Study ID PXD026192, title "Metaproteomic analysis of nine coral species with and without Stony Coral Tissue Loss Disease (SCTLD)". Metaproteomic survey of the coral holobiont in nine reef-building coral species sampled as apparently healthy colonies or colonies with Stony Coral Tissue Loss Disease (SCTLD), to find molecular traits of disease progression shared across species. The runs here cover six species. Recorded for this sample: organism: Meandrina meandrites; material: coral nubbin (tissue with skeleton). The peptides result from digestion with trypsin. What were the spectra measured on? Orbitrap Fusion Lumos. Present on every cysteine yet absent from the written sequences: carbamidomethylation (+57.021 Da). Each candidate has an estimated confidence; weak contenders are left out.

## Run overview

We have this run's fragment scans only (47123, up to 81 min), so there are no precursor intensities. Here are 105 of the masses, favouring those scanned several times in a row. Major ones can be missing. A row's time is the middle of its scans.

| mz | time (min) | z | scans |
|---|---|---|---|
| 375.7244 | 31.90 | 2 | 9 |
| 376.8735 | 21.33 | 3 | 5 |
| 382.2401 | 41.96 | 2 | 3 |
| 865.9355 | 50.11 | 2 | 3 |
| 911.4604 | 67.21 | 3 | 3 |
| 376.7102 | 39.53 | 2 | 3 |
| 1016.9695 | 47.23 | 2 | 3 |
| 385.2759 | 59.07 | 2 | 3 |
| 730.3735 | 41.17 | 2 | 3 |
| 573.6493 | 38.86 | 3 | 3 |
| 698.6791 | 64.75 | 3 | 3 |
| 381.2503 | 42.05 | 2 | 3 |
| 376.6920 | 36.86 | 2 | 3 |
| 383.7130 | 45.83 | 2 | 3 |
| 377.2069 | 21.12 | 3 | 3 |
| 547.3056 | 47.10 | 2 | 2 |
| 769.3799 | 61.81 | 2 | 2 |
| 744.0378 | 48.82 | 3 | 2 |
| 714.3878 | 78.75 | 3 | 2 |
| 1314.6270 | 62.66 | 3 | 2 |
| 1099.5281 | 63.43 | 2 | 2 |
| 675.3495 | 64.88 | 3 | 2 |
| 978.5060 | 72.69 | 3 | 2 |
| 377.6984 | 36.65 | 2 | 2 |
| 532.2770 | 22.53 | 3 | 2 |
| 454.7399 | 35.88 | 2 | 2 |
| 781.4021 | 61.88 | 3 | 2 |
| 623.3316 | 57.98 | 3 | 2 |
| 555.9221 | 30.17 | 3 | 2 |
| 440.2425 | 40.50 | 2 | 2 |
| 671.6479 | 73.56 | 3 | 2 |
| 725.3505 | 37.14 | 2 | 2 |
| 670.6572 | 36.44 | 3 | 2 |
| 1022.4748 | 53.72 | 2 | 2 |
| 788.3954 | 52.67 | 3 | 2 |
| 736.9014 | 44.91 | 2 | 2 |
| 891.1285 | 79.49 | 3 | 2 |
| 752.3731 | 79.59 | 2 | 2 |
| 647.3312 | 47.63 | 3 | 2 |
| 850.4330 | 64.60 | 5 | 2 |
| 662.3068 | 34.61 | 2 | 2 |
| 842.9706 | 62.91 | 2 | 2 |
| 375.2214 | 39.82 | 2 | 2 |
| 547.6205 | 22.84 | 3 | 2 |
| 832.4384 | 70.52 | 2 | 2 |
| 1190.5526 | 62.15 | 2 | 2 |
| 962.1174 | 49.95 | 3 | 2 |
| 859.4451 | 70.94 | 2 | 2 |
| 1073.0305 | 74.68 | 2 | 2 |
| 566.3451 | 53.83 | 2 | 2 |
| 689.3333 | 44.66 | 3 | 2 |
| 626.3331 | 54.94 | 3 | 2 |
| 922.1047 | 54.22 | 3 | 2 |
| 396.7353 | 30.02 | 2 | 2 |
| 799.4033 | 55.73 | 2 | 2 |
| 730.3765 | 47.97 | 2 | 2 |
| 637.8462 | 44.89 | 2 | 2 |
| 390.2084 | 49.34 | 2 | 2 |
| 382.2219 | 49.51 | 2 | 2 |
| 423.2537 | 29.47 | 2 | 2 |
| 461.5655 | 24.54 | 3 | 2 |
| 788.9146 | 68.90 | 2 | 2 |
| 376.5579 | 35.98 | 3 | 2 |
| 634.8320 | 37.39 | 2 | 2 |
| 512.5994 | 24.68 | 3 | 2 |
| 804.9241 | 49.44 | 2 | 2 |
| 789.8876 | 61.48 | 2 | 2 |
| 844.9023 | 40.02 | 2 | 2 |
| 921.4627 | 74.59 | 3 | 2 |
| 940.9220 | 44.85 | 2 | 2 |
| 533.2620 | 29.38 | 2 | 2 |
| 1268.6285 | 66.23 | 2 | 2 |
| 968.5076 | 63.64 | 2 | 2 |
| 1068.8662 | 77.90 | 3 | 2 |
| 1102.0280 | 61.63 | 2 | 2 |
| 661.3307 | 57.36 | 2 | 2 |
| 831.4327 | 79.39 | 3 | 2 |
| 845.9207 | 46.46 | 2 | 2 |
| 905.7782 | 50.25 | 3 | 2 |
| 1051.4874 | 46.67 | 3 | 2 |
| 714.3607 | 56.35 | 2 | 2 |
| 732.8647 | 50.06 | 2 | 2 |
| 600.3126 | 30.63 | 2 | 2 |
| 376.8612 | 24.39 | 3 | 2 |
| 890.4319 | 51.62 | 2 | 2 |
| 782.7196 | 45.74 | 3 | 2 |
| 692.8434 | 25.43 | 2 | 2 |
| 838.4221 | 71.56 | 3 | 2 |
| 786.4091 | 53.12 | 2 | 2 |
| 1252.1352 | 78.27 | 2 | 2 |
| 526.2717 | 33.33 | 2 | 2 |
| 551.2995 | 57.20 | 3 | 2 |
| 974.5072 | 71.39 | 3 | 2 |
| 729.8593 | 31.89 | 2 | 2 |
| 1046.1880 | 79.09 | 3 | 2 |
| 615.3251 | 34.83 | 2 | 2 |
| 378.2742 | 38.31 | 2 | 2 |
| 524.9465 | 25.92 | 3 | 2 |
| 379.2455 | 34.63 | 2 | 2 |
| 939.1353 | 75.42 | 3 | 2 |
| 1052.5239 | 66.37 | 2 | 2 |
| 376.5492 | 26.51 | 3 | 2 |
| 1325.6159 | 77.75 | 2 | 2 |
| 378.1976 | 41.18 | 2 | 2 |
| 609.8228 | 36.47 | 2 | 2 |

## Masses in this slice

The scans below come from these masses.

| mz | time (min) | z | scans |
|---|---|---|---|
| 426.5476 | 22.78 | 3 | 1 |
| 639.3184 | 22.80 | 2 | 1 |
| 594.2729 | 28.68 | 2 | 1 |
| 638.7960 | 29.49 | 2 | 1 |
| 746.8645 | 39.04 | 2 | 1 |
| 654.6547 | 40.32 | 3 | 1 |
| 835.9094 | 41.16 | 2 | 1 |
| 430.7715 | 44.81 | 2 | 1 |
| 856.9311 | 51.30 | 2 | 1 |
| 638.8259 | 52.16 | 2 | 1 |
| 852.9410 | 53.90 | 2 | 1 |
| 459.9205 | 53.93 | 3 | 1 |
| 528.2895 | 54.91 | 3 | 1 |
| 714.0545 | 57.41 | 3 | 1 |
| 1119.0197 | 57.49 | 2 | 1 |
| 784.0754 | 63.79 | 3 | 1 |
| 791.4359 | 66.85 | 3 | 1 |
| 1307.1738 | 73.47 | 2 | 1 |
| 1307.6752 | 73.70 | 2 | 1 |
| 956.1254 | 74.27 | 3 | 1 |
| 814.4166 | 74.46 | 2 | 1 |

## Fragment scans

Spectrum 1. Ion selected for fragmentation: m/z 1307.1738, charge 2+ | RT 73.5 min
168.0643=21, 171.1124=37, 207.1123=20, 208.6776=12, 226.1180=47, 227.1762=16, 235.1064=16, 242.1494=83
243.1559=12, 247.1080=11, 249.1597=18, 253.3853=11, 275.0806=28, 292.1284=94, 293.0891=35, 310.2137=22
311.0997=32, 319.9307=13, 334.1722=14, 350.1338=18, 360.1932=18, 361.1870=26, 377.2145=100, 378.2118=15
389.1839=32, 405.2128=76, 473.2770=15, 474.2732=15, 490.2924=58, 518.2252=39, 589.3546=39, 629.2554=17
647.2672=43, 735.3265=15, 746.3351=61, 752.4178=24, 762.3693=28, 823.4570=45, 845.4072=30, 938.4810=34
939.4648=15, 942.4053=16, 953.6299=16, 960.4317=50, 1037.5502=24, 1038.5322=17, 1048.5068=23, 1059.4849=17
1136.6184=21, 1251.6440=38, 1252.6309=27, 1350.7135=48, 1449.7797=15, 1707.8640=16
Candidate: IGAYLPGAYEEVVDVVN(+0.98)AYVLTEK
Est. probability: 0.99
Fragment matches: {"171.11": "b2", "226.12": "internal-PGA", "242.15": "b3", "292.13": "internal-GAY", "350.13": "internal-N(+0.98)AY", "377.21": "a4", "389.18": "internal-PGAY", "405.21": "b4", "518.23": "internal-PGAYE", "589.35": "y5", "647.27": "internal-PGAYEE", "752.42": "y6", "823.46": "y7", "938.48": "y8", "1037.55": "y9", "1136.62": "y10", "1251.64": "y11", "1350.71": "y12", "1449.78": "y13", "1707.86": "y15"}

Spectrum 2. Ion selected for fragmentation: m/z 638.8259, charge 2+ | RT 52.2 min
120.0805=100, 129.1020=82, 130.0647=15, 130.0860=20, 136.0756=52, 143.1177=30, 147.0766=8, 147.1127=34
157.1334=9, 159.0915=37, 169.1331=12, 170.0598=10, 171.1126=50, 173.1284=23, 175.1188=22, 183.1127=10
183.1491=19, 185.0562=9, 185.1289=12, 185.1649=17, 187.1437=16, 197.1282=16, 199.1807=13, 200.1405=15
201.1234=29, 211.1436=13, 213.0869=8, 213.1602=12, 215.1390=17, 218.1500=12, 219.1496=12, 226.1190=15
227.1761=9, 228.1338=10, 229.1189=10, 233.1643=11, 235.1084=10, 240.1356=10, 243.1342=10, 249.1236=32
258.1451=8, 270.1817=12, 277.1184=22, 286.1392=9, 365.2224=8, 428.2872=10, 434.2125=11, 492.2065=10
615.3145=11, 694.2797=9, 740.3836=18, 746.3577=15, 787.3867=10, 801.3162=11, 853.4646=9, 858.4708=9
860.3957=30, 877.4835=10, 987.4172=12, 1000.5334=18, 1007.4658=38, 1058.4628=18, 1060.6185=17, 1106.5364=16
Candidate: VAVFNMSYFAK
Est. probability: 0.99
Fragment matches: {"120.08": "immonium F", "129.10": "y1-H2O", "130.09": "y1-NH3", "136.08": "immonium Y", "143.12": "a2", "147.11": "y1", "171.11": "b2", "200.14": "y2-H2O", "201.12": "y2-NH3", "218.15": "y2", "270.18": "b3", "365.22": "y3", "615.31": "y5", "746.36": "y6", "860.40": "y7", "1007.47": "y8", "1106.54": "y9"}

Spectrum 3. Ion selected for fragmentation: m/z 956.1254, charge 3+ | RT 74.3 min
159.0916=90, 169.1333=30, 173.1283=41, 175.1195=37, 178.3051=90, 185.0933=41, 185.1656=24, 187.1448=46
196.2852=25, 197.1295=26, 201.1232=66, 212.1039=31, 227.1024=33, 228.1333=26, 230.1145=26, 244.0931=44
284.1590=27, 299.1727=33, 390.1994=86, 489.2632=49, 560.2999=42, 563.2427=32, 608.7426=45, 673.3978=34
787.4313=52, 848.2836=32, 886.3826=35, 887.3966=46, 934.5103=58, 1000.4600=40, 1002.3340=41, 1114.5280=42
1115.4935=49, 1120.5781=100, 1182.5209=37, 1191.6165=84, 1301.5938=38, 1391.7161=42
Candidate: MQDQDDDATLTQLSLAWFNLAVGGEK
Est. probability: 0.90
Fragment matches: {"159.09": "immonium W", "173.13": "internal-LS-CO", "201.12": "internal-LS", "212.10": "internal-TQ-H2O", "228.13": "internal-NL", "230.11": "internal-TQ", "244.09": "internal-QD", "299.17": "internal-NLA", "390.20": "y4", "489.26": "y5", "560.30": "y6", "673.40": "y7", "787.43": "y8", "848.28": "b7", "934.51": "y9", "1002.33": "b9-H2O", "1120.58": "y10", "1191.62": "y11", "1391.72": "y13"}

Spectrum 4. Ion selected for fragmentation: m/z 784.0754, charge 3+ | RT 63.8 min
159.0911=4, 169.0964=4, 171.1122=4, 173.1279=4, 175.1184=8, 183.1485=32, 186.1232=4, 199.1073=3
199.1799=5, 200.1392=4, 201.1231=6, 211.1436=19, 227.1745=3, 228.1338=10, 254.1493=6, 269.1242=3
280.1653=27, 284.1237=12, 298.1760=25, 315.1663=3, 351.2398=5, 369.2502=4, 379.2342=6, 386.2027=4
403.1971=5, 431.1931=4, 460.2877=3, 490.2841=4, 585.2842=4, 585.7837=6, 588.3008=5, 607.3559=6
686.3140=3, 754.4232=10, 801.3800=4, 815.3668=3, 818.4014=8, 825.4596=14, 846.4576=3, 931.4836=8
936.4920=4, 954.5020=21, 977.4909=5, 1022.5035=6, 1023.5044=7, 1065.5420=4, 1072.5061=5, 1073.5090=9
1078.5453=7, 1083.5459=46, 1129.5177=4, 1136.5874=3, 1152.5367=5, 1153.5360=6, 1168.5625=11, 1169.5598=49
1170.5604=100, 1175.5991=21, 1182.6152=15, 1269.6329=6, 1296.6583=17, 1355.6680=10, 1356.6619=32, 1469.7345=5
Candidate: ILYEGQNIMIPTMENLE(+14.02)VTK
Est. probability: 0.35
Fragment matches: {"199.18": "a2", "227.17": "b2", "490.28": "y4", "588.30": "y10²⁺", "801.38": "b7-NH3", "818.40": "b7", "846.46": "y7", "931.48": "b8", "977.49": "y8", "1078.55": "y9", "1175.60": "b10", "1356.66": "b12-NH3"}

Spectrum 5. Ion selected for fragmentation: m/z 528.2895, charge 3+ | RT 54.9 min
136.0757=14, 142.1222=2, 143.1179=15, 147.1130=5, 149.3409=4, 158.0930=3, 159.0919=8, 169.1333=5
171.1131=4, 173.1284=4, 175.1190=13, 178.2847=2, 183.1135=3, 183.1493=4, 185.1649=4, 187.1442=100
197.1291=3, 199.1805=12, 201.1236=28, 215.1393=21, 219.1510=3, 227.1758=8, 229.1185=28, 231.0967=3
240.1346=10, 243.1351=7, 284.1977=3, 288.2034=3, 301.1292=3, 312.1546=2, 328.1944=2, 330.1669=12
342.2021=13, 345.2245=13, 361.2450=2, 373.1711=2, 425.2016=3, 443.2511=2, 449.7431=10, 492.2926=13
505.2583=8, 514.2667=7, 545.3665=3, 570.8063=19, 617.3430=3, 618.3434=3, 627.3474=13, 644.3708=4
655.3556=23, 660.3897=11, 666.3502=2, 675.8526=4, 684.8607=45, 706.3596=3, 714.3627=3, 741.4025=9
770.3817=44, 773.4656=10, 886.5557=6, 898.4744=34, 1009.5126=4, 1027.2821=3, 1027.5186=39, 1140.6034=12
Candidate: TLDLLEKDYFGLR
Est. probability: 0.99
Fragment matches: {"136.08": "immonium Y", "143.12": "internal-GL-CO", "158.09": "y1-NH3", "171.11": "internal-GL", "175.12": "y1", "187.14": "a2", "197.13": "b2-H2O", "199.18": "internal-LL-CO", "201.12": "internal-LD-CO", "215.14": "b2", "227.18": "internal-LL", "229.12": "internal-LD", "243.14": "internal-LE", "288.20": "y2", "312.15": "b3-H2O", "328.19": "y3-NH3", "330.17": "b3", "342.20": "internal-LDL", "345.22": "y3", "373.17": "internal-EKD", "443.25": "b4", "449.74": "y7²⁺", "492.29": "y4", "505.26": "y8-H2O²⁺", "514.27": "y8²⁺", "570.81": "y9²⁺", "618.34": "y10-H2O²⁺", "627.35": "y10²⁺", "655.36": "y5", "675.85": "y11-H2O²⁺", "684.86": "y11²⁺", "741.40": "y12²⁺", "770.38": "y6", "898.47": "y7", "1009.51": "y8-H2O", "1027.52": "y8", "1140.60": "y9"}

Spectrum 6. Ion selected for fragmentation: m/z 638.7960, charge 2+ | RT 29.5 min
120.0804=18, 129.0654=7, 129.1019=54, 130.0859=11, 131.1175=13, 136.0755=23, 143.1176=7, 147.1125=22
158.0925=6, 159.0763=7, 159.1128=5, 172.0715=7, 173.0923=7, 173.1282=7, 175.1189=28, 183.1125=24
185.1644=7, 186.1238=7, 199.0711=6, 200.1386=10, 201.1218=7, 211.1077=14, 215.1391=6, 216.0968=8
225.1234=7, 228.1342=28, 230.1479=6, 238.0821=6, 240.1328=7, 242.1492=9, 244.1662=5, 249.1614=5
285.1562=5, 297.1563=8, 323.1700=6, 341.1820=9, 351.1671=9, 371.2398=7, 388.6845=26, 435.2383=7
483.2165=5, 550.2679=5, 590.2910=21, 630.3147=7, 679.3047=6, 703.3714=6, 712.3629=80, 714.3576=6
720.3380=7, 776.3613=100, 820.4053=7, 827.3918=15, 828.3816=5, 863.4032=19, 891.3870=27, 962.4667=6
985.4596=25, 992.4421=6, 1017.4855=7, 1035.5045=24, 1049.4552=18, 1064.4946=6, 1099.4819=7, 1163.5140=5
Candidate: LNGTDPEDM(+15.99)IR
Est. probability: 0.99
Fragment matches: {"158.09": "y1-NH3", "175.12": "y1", "200.14": "a2", "211.11": "b2-NH3", "228.13": "b2", "285.16": "b3", "371.24": "y3-CH4SO", "388.68": "y6²⁺", "435.24": "y3", "483.22": "b5-H2O", "550.27": "y4", "679.30": "y5", "712.36": "y6-CH4SO", "776.36": "y6", "827.39": "y7-CH4SO", "891.39": "y7", "985.46": "y9-CH4SO", "992.44": "y8", "1049.46": "y9"}

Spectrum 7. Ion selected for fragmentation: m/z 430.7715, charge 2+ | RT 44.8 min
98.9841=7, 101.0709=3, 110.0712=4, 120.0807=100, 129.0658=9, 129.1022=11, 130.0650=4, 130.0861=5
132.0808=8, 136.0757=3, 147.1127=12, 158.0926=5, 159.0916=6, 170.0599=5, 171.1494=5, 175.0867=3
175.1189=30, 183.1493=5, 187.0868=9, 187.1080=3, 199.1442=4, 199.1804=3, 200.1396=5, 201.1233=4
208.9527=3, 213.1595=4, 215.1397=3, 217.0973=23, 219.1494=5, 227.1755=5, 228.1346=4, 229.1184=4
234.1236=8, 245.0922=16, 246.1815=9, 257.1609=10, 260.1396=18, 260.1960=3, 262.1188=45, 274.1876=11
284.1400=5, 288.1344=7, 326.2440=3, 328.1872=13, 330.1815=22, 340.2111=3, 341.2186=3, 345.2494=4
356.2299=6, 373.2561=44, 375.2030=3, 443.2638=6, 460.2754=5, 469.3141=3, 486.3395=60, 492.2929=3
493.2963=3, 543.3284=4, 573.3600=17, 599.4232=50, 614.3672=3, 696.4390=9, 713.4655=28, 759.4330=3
Candidate: FNILVVR
Est. probability: 0.99
Fragment matches: {"120.08": "immonium F", "158.09": "y1-NH3", "171.15": "internal-VV-CO", "175.12": "y1", "199.14": "internal-VV", "199.18": "internal-IL-CO", "200.14": "internal-NI-CO", "213.16": "internal-LV", "227.18": "internal-IL", "228.13": "internal-NI", "234.12": "a2", "245.09": "b2-NH3", "257.16": "y2-NH3", "262.12": "b2", "274.19": "y2", "326.24": "internal-ILV", "341.22": "internal-NIL", "356.23": "y3-NH3", "373.26": "y3", "375.20": "b3", "469.31": "y4-NH3", "486.34": "y4", "599.42": "y5", "696.44": "y6-NH3", "713.47": "y6"}

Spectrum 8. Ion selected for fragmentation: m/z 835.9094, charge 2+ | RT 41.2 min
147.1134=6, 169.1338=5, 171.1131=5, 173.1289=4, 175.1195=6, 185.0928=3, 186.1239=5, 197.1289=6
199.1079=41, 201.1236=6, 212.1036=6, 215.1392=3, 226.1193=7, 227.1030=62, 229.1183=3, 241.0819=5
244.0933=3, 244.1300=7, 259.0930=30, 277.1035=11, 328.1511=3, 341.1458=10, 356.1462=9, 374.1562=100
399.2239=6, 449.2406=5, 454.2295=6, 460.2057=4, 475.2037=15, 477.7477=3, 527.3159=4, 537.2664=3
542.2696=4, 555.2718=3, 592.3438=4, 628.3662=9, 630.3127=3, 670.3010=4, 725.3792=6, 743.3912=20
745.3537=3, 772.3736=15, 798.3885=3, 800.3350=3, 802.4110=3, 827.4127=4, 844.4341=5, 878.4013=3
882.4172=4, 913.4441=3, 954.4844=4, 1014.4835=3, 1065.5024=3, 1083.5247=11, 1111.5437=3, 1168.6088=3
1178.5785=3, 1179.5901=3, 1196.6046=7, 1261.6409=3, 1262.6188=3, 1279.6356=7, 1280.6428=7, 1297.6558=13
Candidate: LGIDKTDPNELTPEE
Est. probability: 0.99
Fragment matches: {"171.11": "b2", "197.13": "internal-LT-H2O", "199.11": "internal-TP", "201.12": "internal-ID-CO", "212.10": "internal-PN", "215.14": "internal-LT", "227.10": "internal-PE", "229.12": "internal-ID", "244.09": "internal-NE", "244.13": "internal-DK", "259.09": "y2-H2O", "277.10": "y2", "328.15": "internal-TPE", "341.15": "internal-PNE", "356.15": "y3-H2O", "374.16": "y3", "399.22": "b4", "454.23": "internal-PNEL", "460.21": "internal-DKTD", "475.20": "y4", "477.75": "b9²⁺", "527.32": "b5", "542.27": "b10²⁺", "628.37": "b6", "725.38": "b7-H2O", "743.39": "b7", "954.48": "b9", "1083.52": "b10", "1179.59": "b11-NH3", "1196.60": "b11", "1279.64": "b12-H2O", "1280.64": "b12-NH3", "1297.66": "b12"}

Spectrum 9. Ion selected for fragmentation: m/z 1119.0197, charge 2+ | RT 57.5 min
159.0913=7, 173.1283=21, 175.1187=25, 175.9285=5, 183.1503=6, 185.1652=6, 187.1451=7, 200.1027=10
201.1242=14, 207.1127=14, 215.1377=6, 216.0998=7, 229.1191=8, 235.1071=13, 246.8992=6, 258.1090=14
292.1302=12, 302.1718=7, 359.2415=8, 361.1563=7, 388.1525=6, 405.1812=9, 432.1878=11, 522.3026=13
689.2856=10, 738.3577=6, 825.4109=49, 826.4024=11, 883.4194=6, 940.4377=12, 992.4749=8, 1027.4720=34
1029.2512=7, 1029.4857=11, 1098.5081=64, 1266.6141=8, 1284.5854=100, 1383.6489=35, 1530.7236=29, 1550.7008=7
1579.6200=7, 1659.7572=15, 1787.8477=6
Candidate: SFGSAQEFVWASDSSEYAIR
Est. probability: 0.90
Fragment matches: {"159.09": "immonium W", "175.12": "y1", "200.10": "internal-AQ", "207.11": "a2", "216.10": "internal-GSA", "235.11": "b2", "258.11": "internal-QE", "292.13": "b3", "359.24": "y3", "361.16": "b4-H2O", "432.19": "b5-H2O", "522.30": "y4", "689.29": "b7-H2O", "825.41": "y7", "940.44": "y8", "1027.47": "y9", "1098.51": "y10", "1284.59": "y11", "1383.65": "y12", "1530.72": "y13", "1659.76": "y14", "1787.85": "y15"}

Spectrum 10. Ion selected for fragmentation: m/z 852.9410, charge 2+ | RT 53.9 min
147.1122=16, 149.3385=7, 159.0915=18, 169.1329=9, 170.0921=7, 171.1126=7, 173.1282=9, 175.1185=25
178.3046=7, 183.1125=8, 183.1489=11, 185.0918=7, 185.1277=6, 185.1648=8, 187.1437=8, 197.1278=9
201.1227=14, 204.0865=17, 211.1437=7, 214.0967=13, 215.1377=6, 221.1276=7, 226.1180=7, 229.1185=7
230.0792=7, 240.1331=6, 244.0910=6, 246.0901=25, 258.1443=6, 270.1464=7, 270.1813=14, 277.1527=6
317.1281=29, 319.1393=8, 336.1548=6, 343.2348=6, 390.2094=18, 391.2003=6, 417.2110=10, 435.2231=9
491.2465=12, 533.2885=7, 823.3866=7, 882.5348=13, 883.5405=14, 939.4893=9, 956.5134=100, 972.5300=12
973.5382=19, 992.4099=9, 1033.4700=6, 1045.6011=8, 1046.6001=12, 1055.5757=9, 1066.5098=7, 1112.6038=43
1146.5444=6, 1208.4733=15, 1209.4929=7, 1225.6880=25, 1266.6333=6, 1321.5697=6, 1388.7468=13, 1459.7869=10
Candidate: NMAYLGVPILQDSGAR
Est. probability: 0.99
Fragment matches: {"175.12": "y1", "246.09": "b2", "270.18": "internal-LGV", "317.13": "b3", "390.21": "y4", "939.49": "y9-NH3", "956.51": "y9", "1055.58": "y10", "1112.60": "y11", "1225.69": "y12", "1388.75": "y13", "1459.79": "y14"}

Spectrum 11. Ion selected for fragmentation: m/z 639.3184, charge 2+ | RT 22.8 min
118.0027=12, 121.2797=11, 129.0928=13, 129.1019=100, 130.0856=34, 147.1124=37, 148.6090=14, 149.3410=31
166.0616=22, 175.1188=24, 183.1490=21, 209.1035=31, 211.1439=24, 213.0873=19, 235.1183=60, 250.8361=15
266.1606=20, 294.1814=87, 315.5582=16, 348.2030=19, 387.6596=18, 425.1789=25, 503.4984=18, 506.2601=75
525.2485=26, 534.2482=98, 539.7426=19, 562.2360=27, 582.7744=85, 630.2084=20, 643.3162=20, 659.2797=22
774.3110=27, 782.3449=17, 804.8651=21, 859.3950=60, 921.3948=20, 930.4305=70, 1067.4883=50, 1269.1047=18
Candidate: IPHASEHPDFK
Est. probability: 0.99
Fragment matches: {"129.10": "y1-H2O", "130.09": "y1-NH3", "147.11": "y1", "183.15": "a2", "209.10": "internal-HA", "211.14": "b2", "213.09": "internal-PD", "235.12": "internal-PH", "294.18": "y2", "348.20": "b3", "425.18": "internal-HASE", "506.26": "y4", "525.25": "y9-H2O²⁺", "534.25": "y9²⁺", "582.77": "y10²⁺", "643.32": "y5", "859.40": "y7", "930.43": "y8", "1067.49": "y9"}

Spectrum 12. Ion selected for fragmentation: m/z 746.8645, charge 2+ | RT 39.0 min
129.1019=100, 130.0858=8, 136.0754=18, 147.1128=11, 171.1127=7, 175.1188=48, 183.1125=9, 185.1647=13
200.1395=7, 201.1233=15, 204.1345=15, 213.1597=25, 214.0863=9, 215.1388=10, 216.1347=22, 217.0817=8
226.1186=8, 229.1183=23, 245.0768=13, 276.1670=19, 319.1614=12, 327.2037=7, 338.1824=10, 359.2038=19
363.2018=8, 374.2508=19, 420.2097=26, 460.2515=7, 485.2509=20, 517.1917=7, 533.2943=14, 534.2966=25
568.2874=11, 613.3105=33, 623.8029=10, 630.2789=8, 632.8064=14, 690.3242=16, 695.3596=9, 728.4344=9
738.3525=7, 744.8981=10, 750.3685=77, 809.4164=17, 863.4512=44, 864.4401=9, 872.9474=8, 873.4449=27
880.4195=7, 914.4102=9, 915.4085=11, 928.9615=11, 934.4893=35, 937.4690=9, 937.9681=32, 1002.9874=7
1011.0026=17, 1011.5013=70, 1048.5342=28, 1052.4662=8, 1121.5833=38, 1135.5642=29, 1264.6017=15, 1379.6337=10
Candidate: LDESNALHQFYR
Est. probability: 0.99
Fragment matches: {"136.08": "immonium Y", "175.12": "y1", "201.12": "a2", "229.12": "b2", "338.18": "y2", "485.25": "y3", "568.29": "y9²⁺", "613.31": "y4", "623.80": "y10-H2O²⁺", "630.28": "b6", "632.81": "y10²⁺", "690.32": "y11²⁺", "738.35": "precursor-NH3²⁺", "750.37": "y5", "863.45": "y6", "880.42": "b8", "934.49": "y7", "1048.53": "y8", "1135.56": "y9", "1264.60": "y10", "1379.63": "y11"}

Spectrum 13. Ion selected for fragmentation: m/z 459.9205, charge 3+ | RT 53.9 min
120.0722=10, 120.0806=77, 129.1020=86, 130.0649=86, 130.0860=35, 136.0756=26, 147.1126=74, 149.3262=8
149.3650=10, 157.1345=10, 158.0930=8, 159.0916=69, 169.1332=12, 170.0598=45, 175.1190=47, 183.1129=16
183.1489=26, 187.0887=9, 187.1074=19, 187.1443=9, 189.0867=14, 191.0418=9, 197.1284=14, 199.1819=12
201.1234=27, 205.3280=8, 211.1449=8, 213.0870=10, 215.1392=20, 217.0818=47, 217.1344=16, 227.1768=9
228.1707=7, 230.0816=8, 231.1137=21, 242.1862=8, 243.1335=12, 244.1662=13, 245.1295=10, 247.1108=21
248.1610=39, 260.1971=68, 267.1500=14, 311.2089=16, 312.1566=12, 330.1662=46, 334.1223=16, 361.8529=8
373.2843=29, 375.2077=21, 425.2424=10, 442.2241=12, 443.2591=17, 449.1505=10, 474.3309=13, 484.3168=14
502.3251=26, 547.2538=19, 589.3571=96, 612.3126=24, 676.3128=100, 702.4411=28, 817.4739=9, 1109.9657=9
Candidate: KVM(+15.99)WDLSELLK
Est. probability: 0.99
Fragment matches: {"129.10": "y1-H2O", "130.09": "y1-NH3", "147.11": "y1", "159.09": "immonium W", "187.14": "y3²⁺", "211.14": "b2-NH3", "228.17": "b2", "242.19": "y2-H2O", "260.20": "y2", "311.21": "b3-CH4SO", "312.16": "internal-LSE-H2O", "330.17": "internal-LSE", "373.28": "y3", "375.21": "b3", "449.15": "internal-M(+15.99)WD", "484.32": "y4-H2O", "502.33": "y4", "589.36": "y5", "612.31": "b5-CH4SO", "676.31": "b5", "702.44": "y6", "817.47": "y7"}

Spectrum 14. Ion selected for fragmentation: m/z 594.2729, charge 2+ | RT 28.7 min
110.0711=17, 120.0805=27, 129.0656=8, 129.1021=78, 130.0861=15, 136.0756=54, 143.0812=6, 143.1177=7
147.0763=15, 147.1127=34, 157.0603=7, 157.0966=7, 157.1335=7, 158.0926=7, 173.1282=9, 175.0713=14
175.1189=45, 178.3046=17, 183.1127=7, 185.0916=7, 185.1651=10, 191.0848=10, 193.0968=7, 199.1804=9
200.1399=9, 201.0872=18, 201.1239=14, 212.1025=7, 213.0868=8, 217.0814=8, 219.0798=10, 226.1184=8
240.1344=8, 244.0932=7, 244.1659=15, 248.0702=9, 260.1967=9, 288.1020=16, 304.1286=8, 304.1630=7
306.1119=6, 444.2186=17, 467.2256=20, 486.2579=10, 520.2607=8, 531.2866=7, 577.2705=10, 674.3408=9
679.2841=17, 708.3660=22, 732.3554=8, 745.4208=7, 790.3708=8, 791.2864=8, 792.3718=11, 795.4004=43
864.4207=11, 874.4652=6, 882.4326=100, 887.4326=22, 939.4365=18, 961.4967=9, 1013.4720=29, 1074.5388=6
Candidate: SSMSSLQYER
Est. probability: 0.99
Fragment matches: {"136.08": "immonium Y", "147.08": "a2", "157.06": "b2-H2O", "158.09": "y1-NH3", "173.13": "internal-SL-CO", "175.07": "b2", "175.12": "y1", "183.11": "internal-SL-H2O", "191.08": "internal-SM-CO", "201.12": "internal-SL", "219.08": "internal-SM", "288.10": "b3-H2O", "304.16": "y2", "306.11": "b3", "467.23": "y3", "577.27": "y4-H2O", "708.37": "y5", "795.40": "y6", "864.42": "y7-H2O", "882.43": "y7", "1013.47": "y8"}

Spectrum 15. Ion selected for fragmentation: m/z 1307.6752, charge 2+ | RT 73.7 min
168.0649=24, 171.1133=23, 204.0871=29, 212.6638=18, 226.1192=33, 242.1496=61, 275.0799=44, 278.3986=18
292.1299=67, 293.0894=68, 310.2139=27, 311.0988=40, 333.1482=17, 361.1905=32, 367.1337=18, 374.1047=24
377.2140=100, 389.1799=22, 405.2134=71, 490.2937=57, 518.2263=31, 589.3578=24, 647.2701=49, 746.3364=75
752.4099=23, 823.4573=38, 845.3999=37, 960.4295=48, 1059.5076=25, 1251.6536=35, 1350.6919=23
Candidate: IGAYLPGAYEEVVDVVN(+0.98)AYVLTEK selected as M+1
Est. probability: 0.90
Fragment matches: {"171.11": "b2", "226.12": "internal-PGA", "242.15": "b3", "292.13": "internal-GAY", "389.18": "internal-PGAY", "405.21": "b4", "490.29": "y4", "518.23": "internal-PGAYE", "589.36": "y5", "647.27": "internal-PGAYEE", "752.41": "y6", "823.46": "y7", "1251.65": "y11"}

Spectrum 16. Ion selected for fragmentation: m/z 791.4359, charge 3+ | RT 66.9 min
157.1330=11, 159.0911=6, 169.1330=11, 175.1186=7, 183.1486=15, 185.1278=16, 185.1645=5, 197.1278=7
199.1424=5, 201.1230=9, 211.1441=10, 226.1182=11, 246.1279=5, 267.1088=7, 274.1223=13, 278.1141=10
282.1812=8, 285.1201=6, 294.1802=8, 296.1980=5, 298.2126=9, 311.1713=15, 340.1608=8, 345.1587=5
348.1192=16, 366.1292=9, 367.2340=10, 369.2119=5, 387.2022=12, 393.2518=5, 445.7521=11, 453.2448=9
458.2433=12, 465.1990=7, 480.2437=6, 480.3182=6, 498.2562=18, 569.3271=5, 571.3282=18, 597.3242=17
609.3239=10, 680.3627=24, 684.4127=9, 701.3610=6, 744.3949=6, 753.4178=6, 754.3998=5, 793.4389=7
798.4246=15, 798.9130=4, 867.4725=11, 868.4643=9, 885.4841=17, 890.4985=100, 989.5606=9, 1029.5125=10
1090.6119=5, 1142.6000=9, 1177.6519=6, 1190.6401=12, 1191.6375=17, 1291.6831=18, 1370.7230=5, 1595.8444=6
Candidate: AIICIISNPVNSTVPIASEVFK
Est. probability: 0.99
Fragment matches: {"157.13": "a2", "183.15": "internal-PI-CO", "185.13": "b2", "197.13": "y3²⁺", "201.12": "internal-IS", "211.14": "internal-PI", "246.13": "internal-IC-CO", "274.12": "internal-IC", "282.18": "internal-PIA", "294.18": "y2", "298.21": "b3", "311.17": "internal-NPV", "369.21": "internal-PIAS", "393.25": "y3", "445.75": "y8²⁺", "458.24": "b4", "498.26": "internal-PIASE", "571.33": "b5", "597.32": "internal-PIASEV", "609.32": "y5", "680.36": "y6", "684.41": "b6", "793.44": "y7", "867.47": "b8-H2O", "868.46": "b8-NH3", "885.48": "b8", "890.50": "y8", "989.56": "y9", "1090.61": "y10", "1142.60": "y21-NH3²⁺", "1177.65": "y11", "1291.68": "y12"}

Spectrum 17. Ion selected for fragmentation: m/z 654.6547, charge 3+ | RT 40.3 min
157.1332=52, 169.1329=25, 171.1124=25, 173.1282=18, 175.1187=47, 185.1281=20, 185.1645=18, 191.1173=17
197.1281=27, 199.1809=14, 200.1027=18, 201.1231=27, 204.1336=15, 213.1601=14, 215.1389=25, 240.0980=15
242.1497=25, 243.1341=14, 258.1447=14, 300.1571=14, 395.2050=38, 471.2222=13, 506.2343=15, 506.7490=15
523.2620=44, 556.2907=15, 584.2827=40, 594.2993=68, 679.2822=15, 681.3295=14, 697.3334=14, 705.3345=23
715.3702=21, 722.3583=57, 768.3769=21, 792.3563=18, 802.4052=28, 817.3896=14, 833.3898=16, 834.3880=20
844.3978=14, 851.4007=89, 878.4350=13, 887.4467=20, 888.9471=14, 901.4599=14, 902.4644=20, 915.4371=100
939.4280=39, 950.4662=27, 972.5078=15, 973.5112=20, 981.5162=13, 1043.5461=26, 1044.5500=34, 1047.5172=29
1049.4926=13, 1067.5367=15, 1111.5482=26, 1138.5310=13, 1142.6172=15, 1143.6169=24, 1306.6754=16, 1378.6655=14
Candidate: no peptide assigned

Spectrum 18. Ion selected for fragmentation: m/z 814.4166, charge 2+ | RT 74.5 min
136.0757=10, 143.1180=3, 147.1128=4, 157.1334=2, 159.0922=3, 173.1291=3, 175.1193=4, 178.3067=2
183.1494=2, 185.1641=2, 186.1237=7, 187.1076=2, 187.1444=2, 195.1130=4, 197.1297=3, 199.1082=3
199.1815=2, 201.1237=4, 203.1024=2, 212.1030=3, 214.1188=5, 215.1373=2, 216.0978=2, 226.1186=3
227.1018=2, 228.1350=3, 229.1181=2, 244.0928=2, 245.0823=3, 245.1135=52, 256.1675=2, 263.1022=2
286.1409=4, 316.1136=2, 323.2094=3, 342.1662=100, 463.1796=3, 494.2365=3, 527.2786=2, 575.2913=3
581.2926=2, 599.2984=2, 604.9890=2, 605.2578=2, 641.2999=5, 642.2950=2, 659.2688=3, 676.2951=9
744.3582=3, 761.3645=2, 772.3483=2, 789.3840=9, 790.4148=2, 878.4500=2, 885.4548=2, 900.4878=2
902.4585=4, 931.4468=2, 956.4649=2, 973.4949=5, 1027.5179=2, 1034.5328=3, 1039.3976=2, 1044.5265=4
Candidate: NVFDEAILAALEPPE
Est. probability: 0.99
Fragment matches: {"186.12": "a2", "195.11": "internal-PP", "214.12": "b2", "227.10": "y2-H2O", "245.11": "y2", "256.17": "internal-LAA", "263.10": "internal-FD", "316.11": "internal-DEA", "342.17": "y3", "463.18": "internal-FDEA", "605.26": "b5", "659.27": "b6-NH3", "676.30": "b6", "772.35": "b7-NH3", "789.38": "b7", "902.46": "b8", "956.46": "b9-NH3", "973.49": "b9", "1027.52": "b10-NH3"}

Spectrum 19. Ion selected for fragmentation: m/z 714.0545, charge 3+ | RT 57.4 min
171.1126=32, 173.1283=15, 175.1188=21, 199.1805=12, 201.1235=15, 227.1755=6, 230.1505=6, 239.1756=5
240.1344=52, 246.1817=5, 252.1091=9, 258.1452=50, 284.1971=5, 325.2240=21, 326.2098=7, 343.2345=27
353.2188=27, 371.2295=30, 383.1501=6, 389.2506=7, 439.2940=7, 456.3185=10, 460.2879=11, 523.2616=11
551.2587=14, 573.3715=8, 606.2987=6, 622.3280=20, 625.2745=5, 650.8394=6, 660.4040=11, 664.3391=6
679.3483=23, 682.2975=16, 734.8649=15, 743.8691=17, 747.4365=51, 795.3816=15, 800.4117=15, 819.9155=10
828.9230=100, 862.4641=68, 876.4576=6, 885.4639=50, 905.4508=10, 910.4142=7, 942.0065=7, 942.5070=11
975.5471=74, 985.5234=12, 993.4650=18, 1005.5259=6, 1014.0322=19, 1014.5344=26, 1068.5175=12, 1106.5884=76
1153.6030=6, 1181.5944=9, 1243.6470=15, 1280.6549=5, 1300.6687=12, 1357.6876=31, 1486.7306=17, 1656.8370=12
Candidate: IGSLIGLEGGHMIDSSLATLR
Est. probability: 0.99
Fragment matches: {"171.11": "b2", "173.13": "internal-SL-CO", "175.12": "y1", "199.18": "internal-LI-CO", "201.12": "internal-SL", "227.18": "internal-LI", "230.15": "a3", "240.13": "b3-H2O", "252.11": "internal-GGH", "258.15": "b3", "284.20": "internal-LIG", "343.23": "a4", "353.22": "b4-H2O", "371.23": "b4", "383.15": "internal-GGHM", "389.25": "y3", "460.29": "y4", "573.37": "y5", "622.33": "y11²⁺", "650.84": "y12²⁺", "660.40": "y6", "679.35": "y13²⁺", "734.86": "y14-H2O²⁺", "743.87": "y14²⁺", "747.44": "y7", "800.41": "y15²⁺", "819.92": "y16-H2O²⁺", "828.92": "y16²⁺", "862.46": "y8", "876.46": "b18²⁺", "885.46": "y17²⁺", "942.01": "y18²⁺", "942.51": "y18²⁺+i", "975.55": "y9", "985.52": "y19²⁺", "1005.53": "y20-NH3²⁺", "1014.03": "y20²⁺", "1014.53": "y20²⁺+i", "1106.59": "y10", "1243.65": "y11", "1300.67": "y12", "1357.69": "y13", "1486.73": "y14", "1656.84": "y16"}

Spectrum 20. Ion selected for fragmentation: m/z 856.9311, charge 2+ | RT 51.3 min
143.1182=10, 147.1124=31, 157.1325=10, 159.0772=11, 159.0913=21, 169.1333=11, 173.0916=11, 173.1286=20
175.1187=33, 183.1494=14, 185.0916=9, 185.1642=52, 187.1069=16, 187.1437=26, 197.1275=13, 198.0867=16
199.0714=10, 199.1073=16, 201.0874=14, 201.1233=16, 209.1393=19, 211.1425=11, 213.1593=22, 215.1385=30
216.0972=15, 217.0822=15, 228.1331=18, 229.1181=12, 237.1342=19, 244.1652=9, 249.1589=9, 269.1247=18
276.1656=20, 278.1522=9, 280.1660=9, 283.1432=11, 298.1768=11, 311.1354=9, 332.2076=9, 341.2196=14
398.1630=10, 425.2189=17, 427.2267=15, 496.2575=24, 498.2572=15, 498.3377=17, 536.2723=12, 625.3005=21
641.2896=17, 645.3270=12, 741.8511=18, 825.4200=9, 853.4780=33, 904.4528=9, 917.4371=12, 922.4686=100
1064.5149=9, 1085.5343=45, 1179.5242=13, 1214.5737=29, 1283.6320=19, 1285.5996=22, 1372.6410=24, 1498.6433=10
Candidate: LVQSAEYPTVEAFMK
Est. probability: 0.99
Fragment matches: {"147.11": "y1", "185.16": "a2", "213.16": "b2", "278.15": "y2", "280.17": "internal-PTV-H2O", "298.18": "internal-PTV", "341.22": "b3", "425.22": "y3", "496.26": "y4", "498.26": "internal-PTVEA", "625.30": "y5", "645.33": "internal-PTVEAF", "741.85": "y13-H2O²⁺", "825.42": "y7", "904.45": "y8-H2O", "922.47": "y8", "1085.53": "y9", "1214.57": "y10", "1285.60": "y11", "1372.64": "y12"}

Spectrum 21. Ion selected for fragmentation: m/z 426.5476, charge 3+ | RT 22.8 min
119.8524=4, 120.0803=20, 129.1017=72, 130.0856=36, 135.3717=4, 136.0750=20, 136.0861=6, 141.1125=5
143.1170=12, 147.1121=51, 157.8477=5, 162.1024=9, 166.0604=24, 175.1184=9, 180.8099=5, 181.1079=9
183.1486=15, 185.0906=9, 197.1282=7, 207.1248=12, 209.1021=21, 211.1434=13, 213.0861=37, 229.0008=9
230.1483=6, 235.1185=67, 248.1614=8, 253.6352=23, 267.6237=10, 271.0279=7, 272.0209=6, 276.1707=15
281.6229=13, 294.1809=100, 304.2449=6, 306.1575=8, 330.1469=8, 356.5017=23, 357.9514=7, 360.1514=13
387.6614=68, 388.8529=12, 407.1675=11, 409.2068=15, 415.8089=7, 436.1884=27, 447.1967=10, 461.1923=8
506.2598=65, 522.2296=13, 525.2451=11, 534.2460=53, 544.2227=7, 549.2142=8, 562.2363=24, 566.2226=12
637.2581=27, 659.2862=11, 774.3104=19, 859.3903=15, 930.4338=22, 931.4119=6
Same neutral mass as scan 11, in a different charge state and at about the same time. Recurring here: that scan's b2, y1, y2, y4, y7, y8 and y9²⁺.
Candidate: IPHASEHPDFK
Est. probability: 0.99
Fragment matches: {"120.08": "immonium F", "129.10": "y1-H2O", "130.09": "y1-NH3", "147.11": "y1", "183.15": "a2", "211.14": "b2", "253.64": "b5²⁺", "276.17": "y2-H2O", "294.18": "y2", "306.16": "internal-PHA", "356.50": "y9³⁺", "360.15": "internal-PDF", "388.85": "y10³⁺", "409.21": "y3", "506.26": "y4", "522.23": "internal-PHASE", "525.25": "y9-H2O²⁺", "534.25": "y9²⁺", "659.29": "internal-PHASEH", "859.39": "y7", "930.43": "y8"}

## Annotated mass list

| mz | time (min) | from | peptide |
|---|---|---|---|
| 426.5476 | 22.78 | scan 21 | IPHASEHPDFK |
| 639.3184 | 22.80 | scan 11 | IPHASEHPDFK |
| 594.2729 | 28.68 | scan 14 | SSMSSLQYER |
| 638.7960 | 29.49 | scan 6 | LNGTDPEDM(+15.99)IR |
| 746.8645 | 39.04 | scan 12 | LDESNALHQFYR |
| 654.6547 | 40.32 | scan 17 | unknown |
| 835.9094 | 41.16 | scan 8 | LGIDKTDPNELTPEE |
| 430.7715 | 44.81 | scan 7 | FNILVVR |
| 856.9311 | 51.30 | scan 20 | LVQSAEYPTVEAFMK |
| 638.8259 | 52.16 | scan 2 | VAVFNMSYFAK |
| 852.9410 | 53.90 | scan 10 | NMAYLGVPILQDSGAR |
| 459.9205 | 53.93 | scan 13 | KVM(+15.99)WDLSELLK |
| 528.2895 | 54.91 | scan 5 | TLDLLEKDYFGLR |
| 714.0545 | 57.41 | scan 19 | IGSLIGLEGGHMIDSSLATLR |
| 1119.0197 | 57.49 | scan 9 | SFGSAQEFVWASDSSEYAIR |
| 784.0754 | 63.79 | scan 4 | ILYEGQNIMIPTMENLE(+14.02)VTK (only a guess) |
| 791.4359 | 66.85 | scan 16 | AIICIISNPVNSTVPIASEVFK |
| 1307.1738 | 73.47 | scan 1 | IGAYLPGAYEEVVDVVN(+0.98)AYVLTEK |
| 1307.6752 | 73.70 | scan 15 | IGAYLPGAYEEVVDVVN(+0.98)AYVLTEK selected as M+1 |
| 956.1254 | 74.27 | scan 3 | MQDQDDDATLTQLSLAWFNLAVGGEK |
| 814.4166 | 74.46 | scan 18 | NVFDEAILAALEPPE |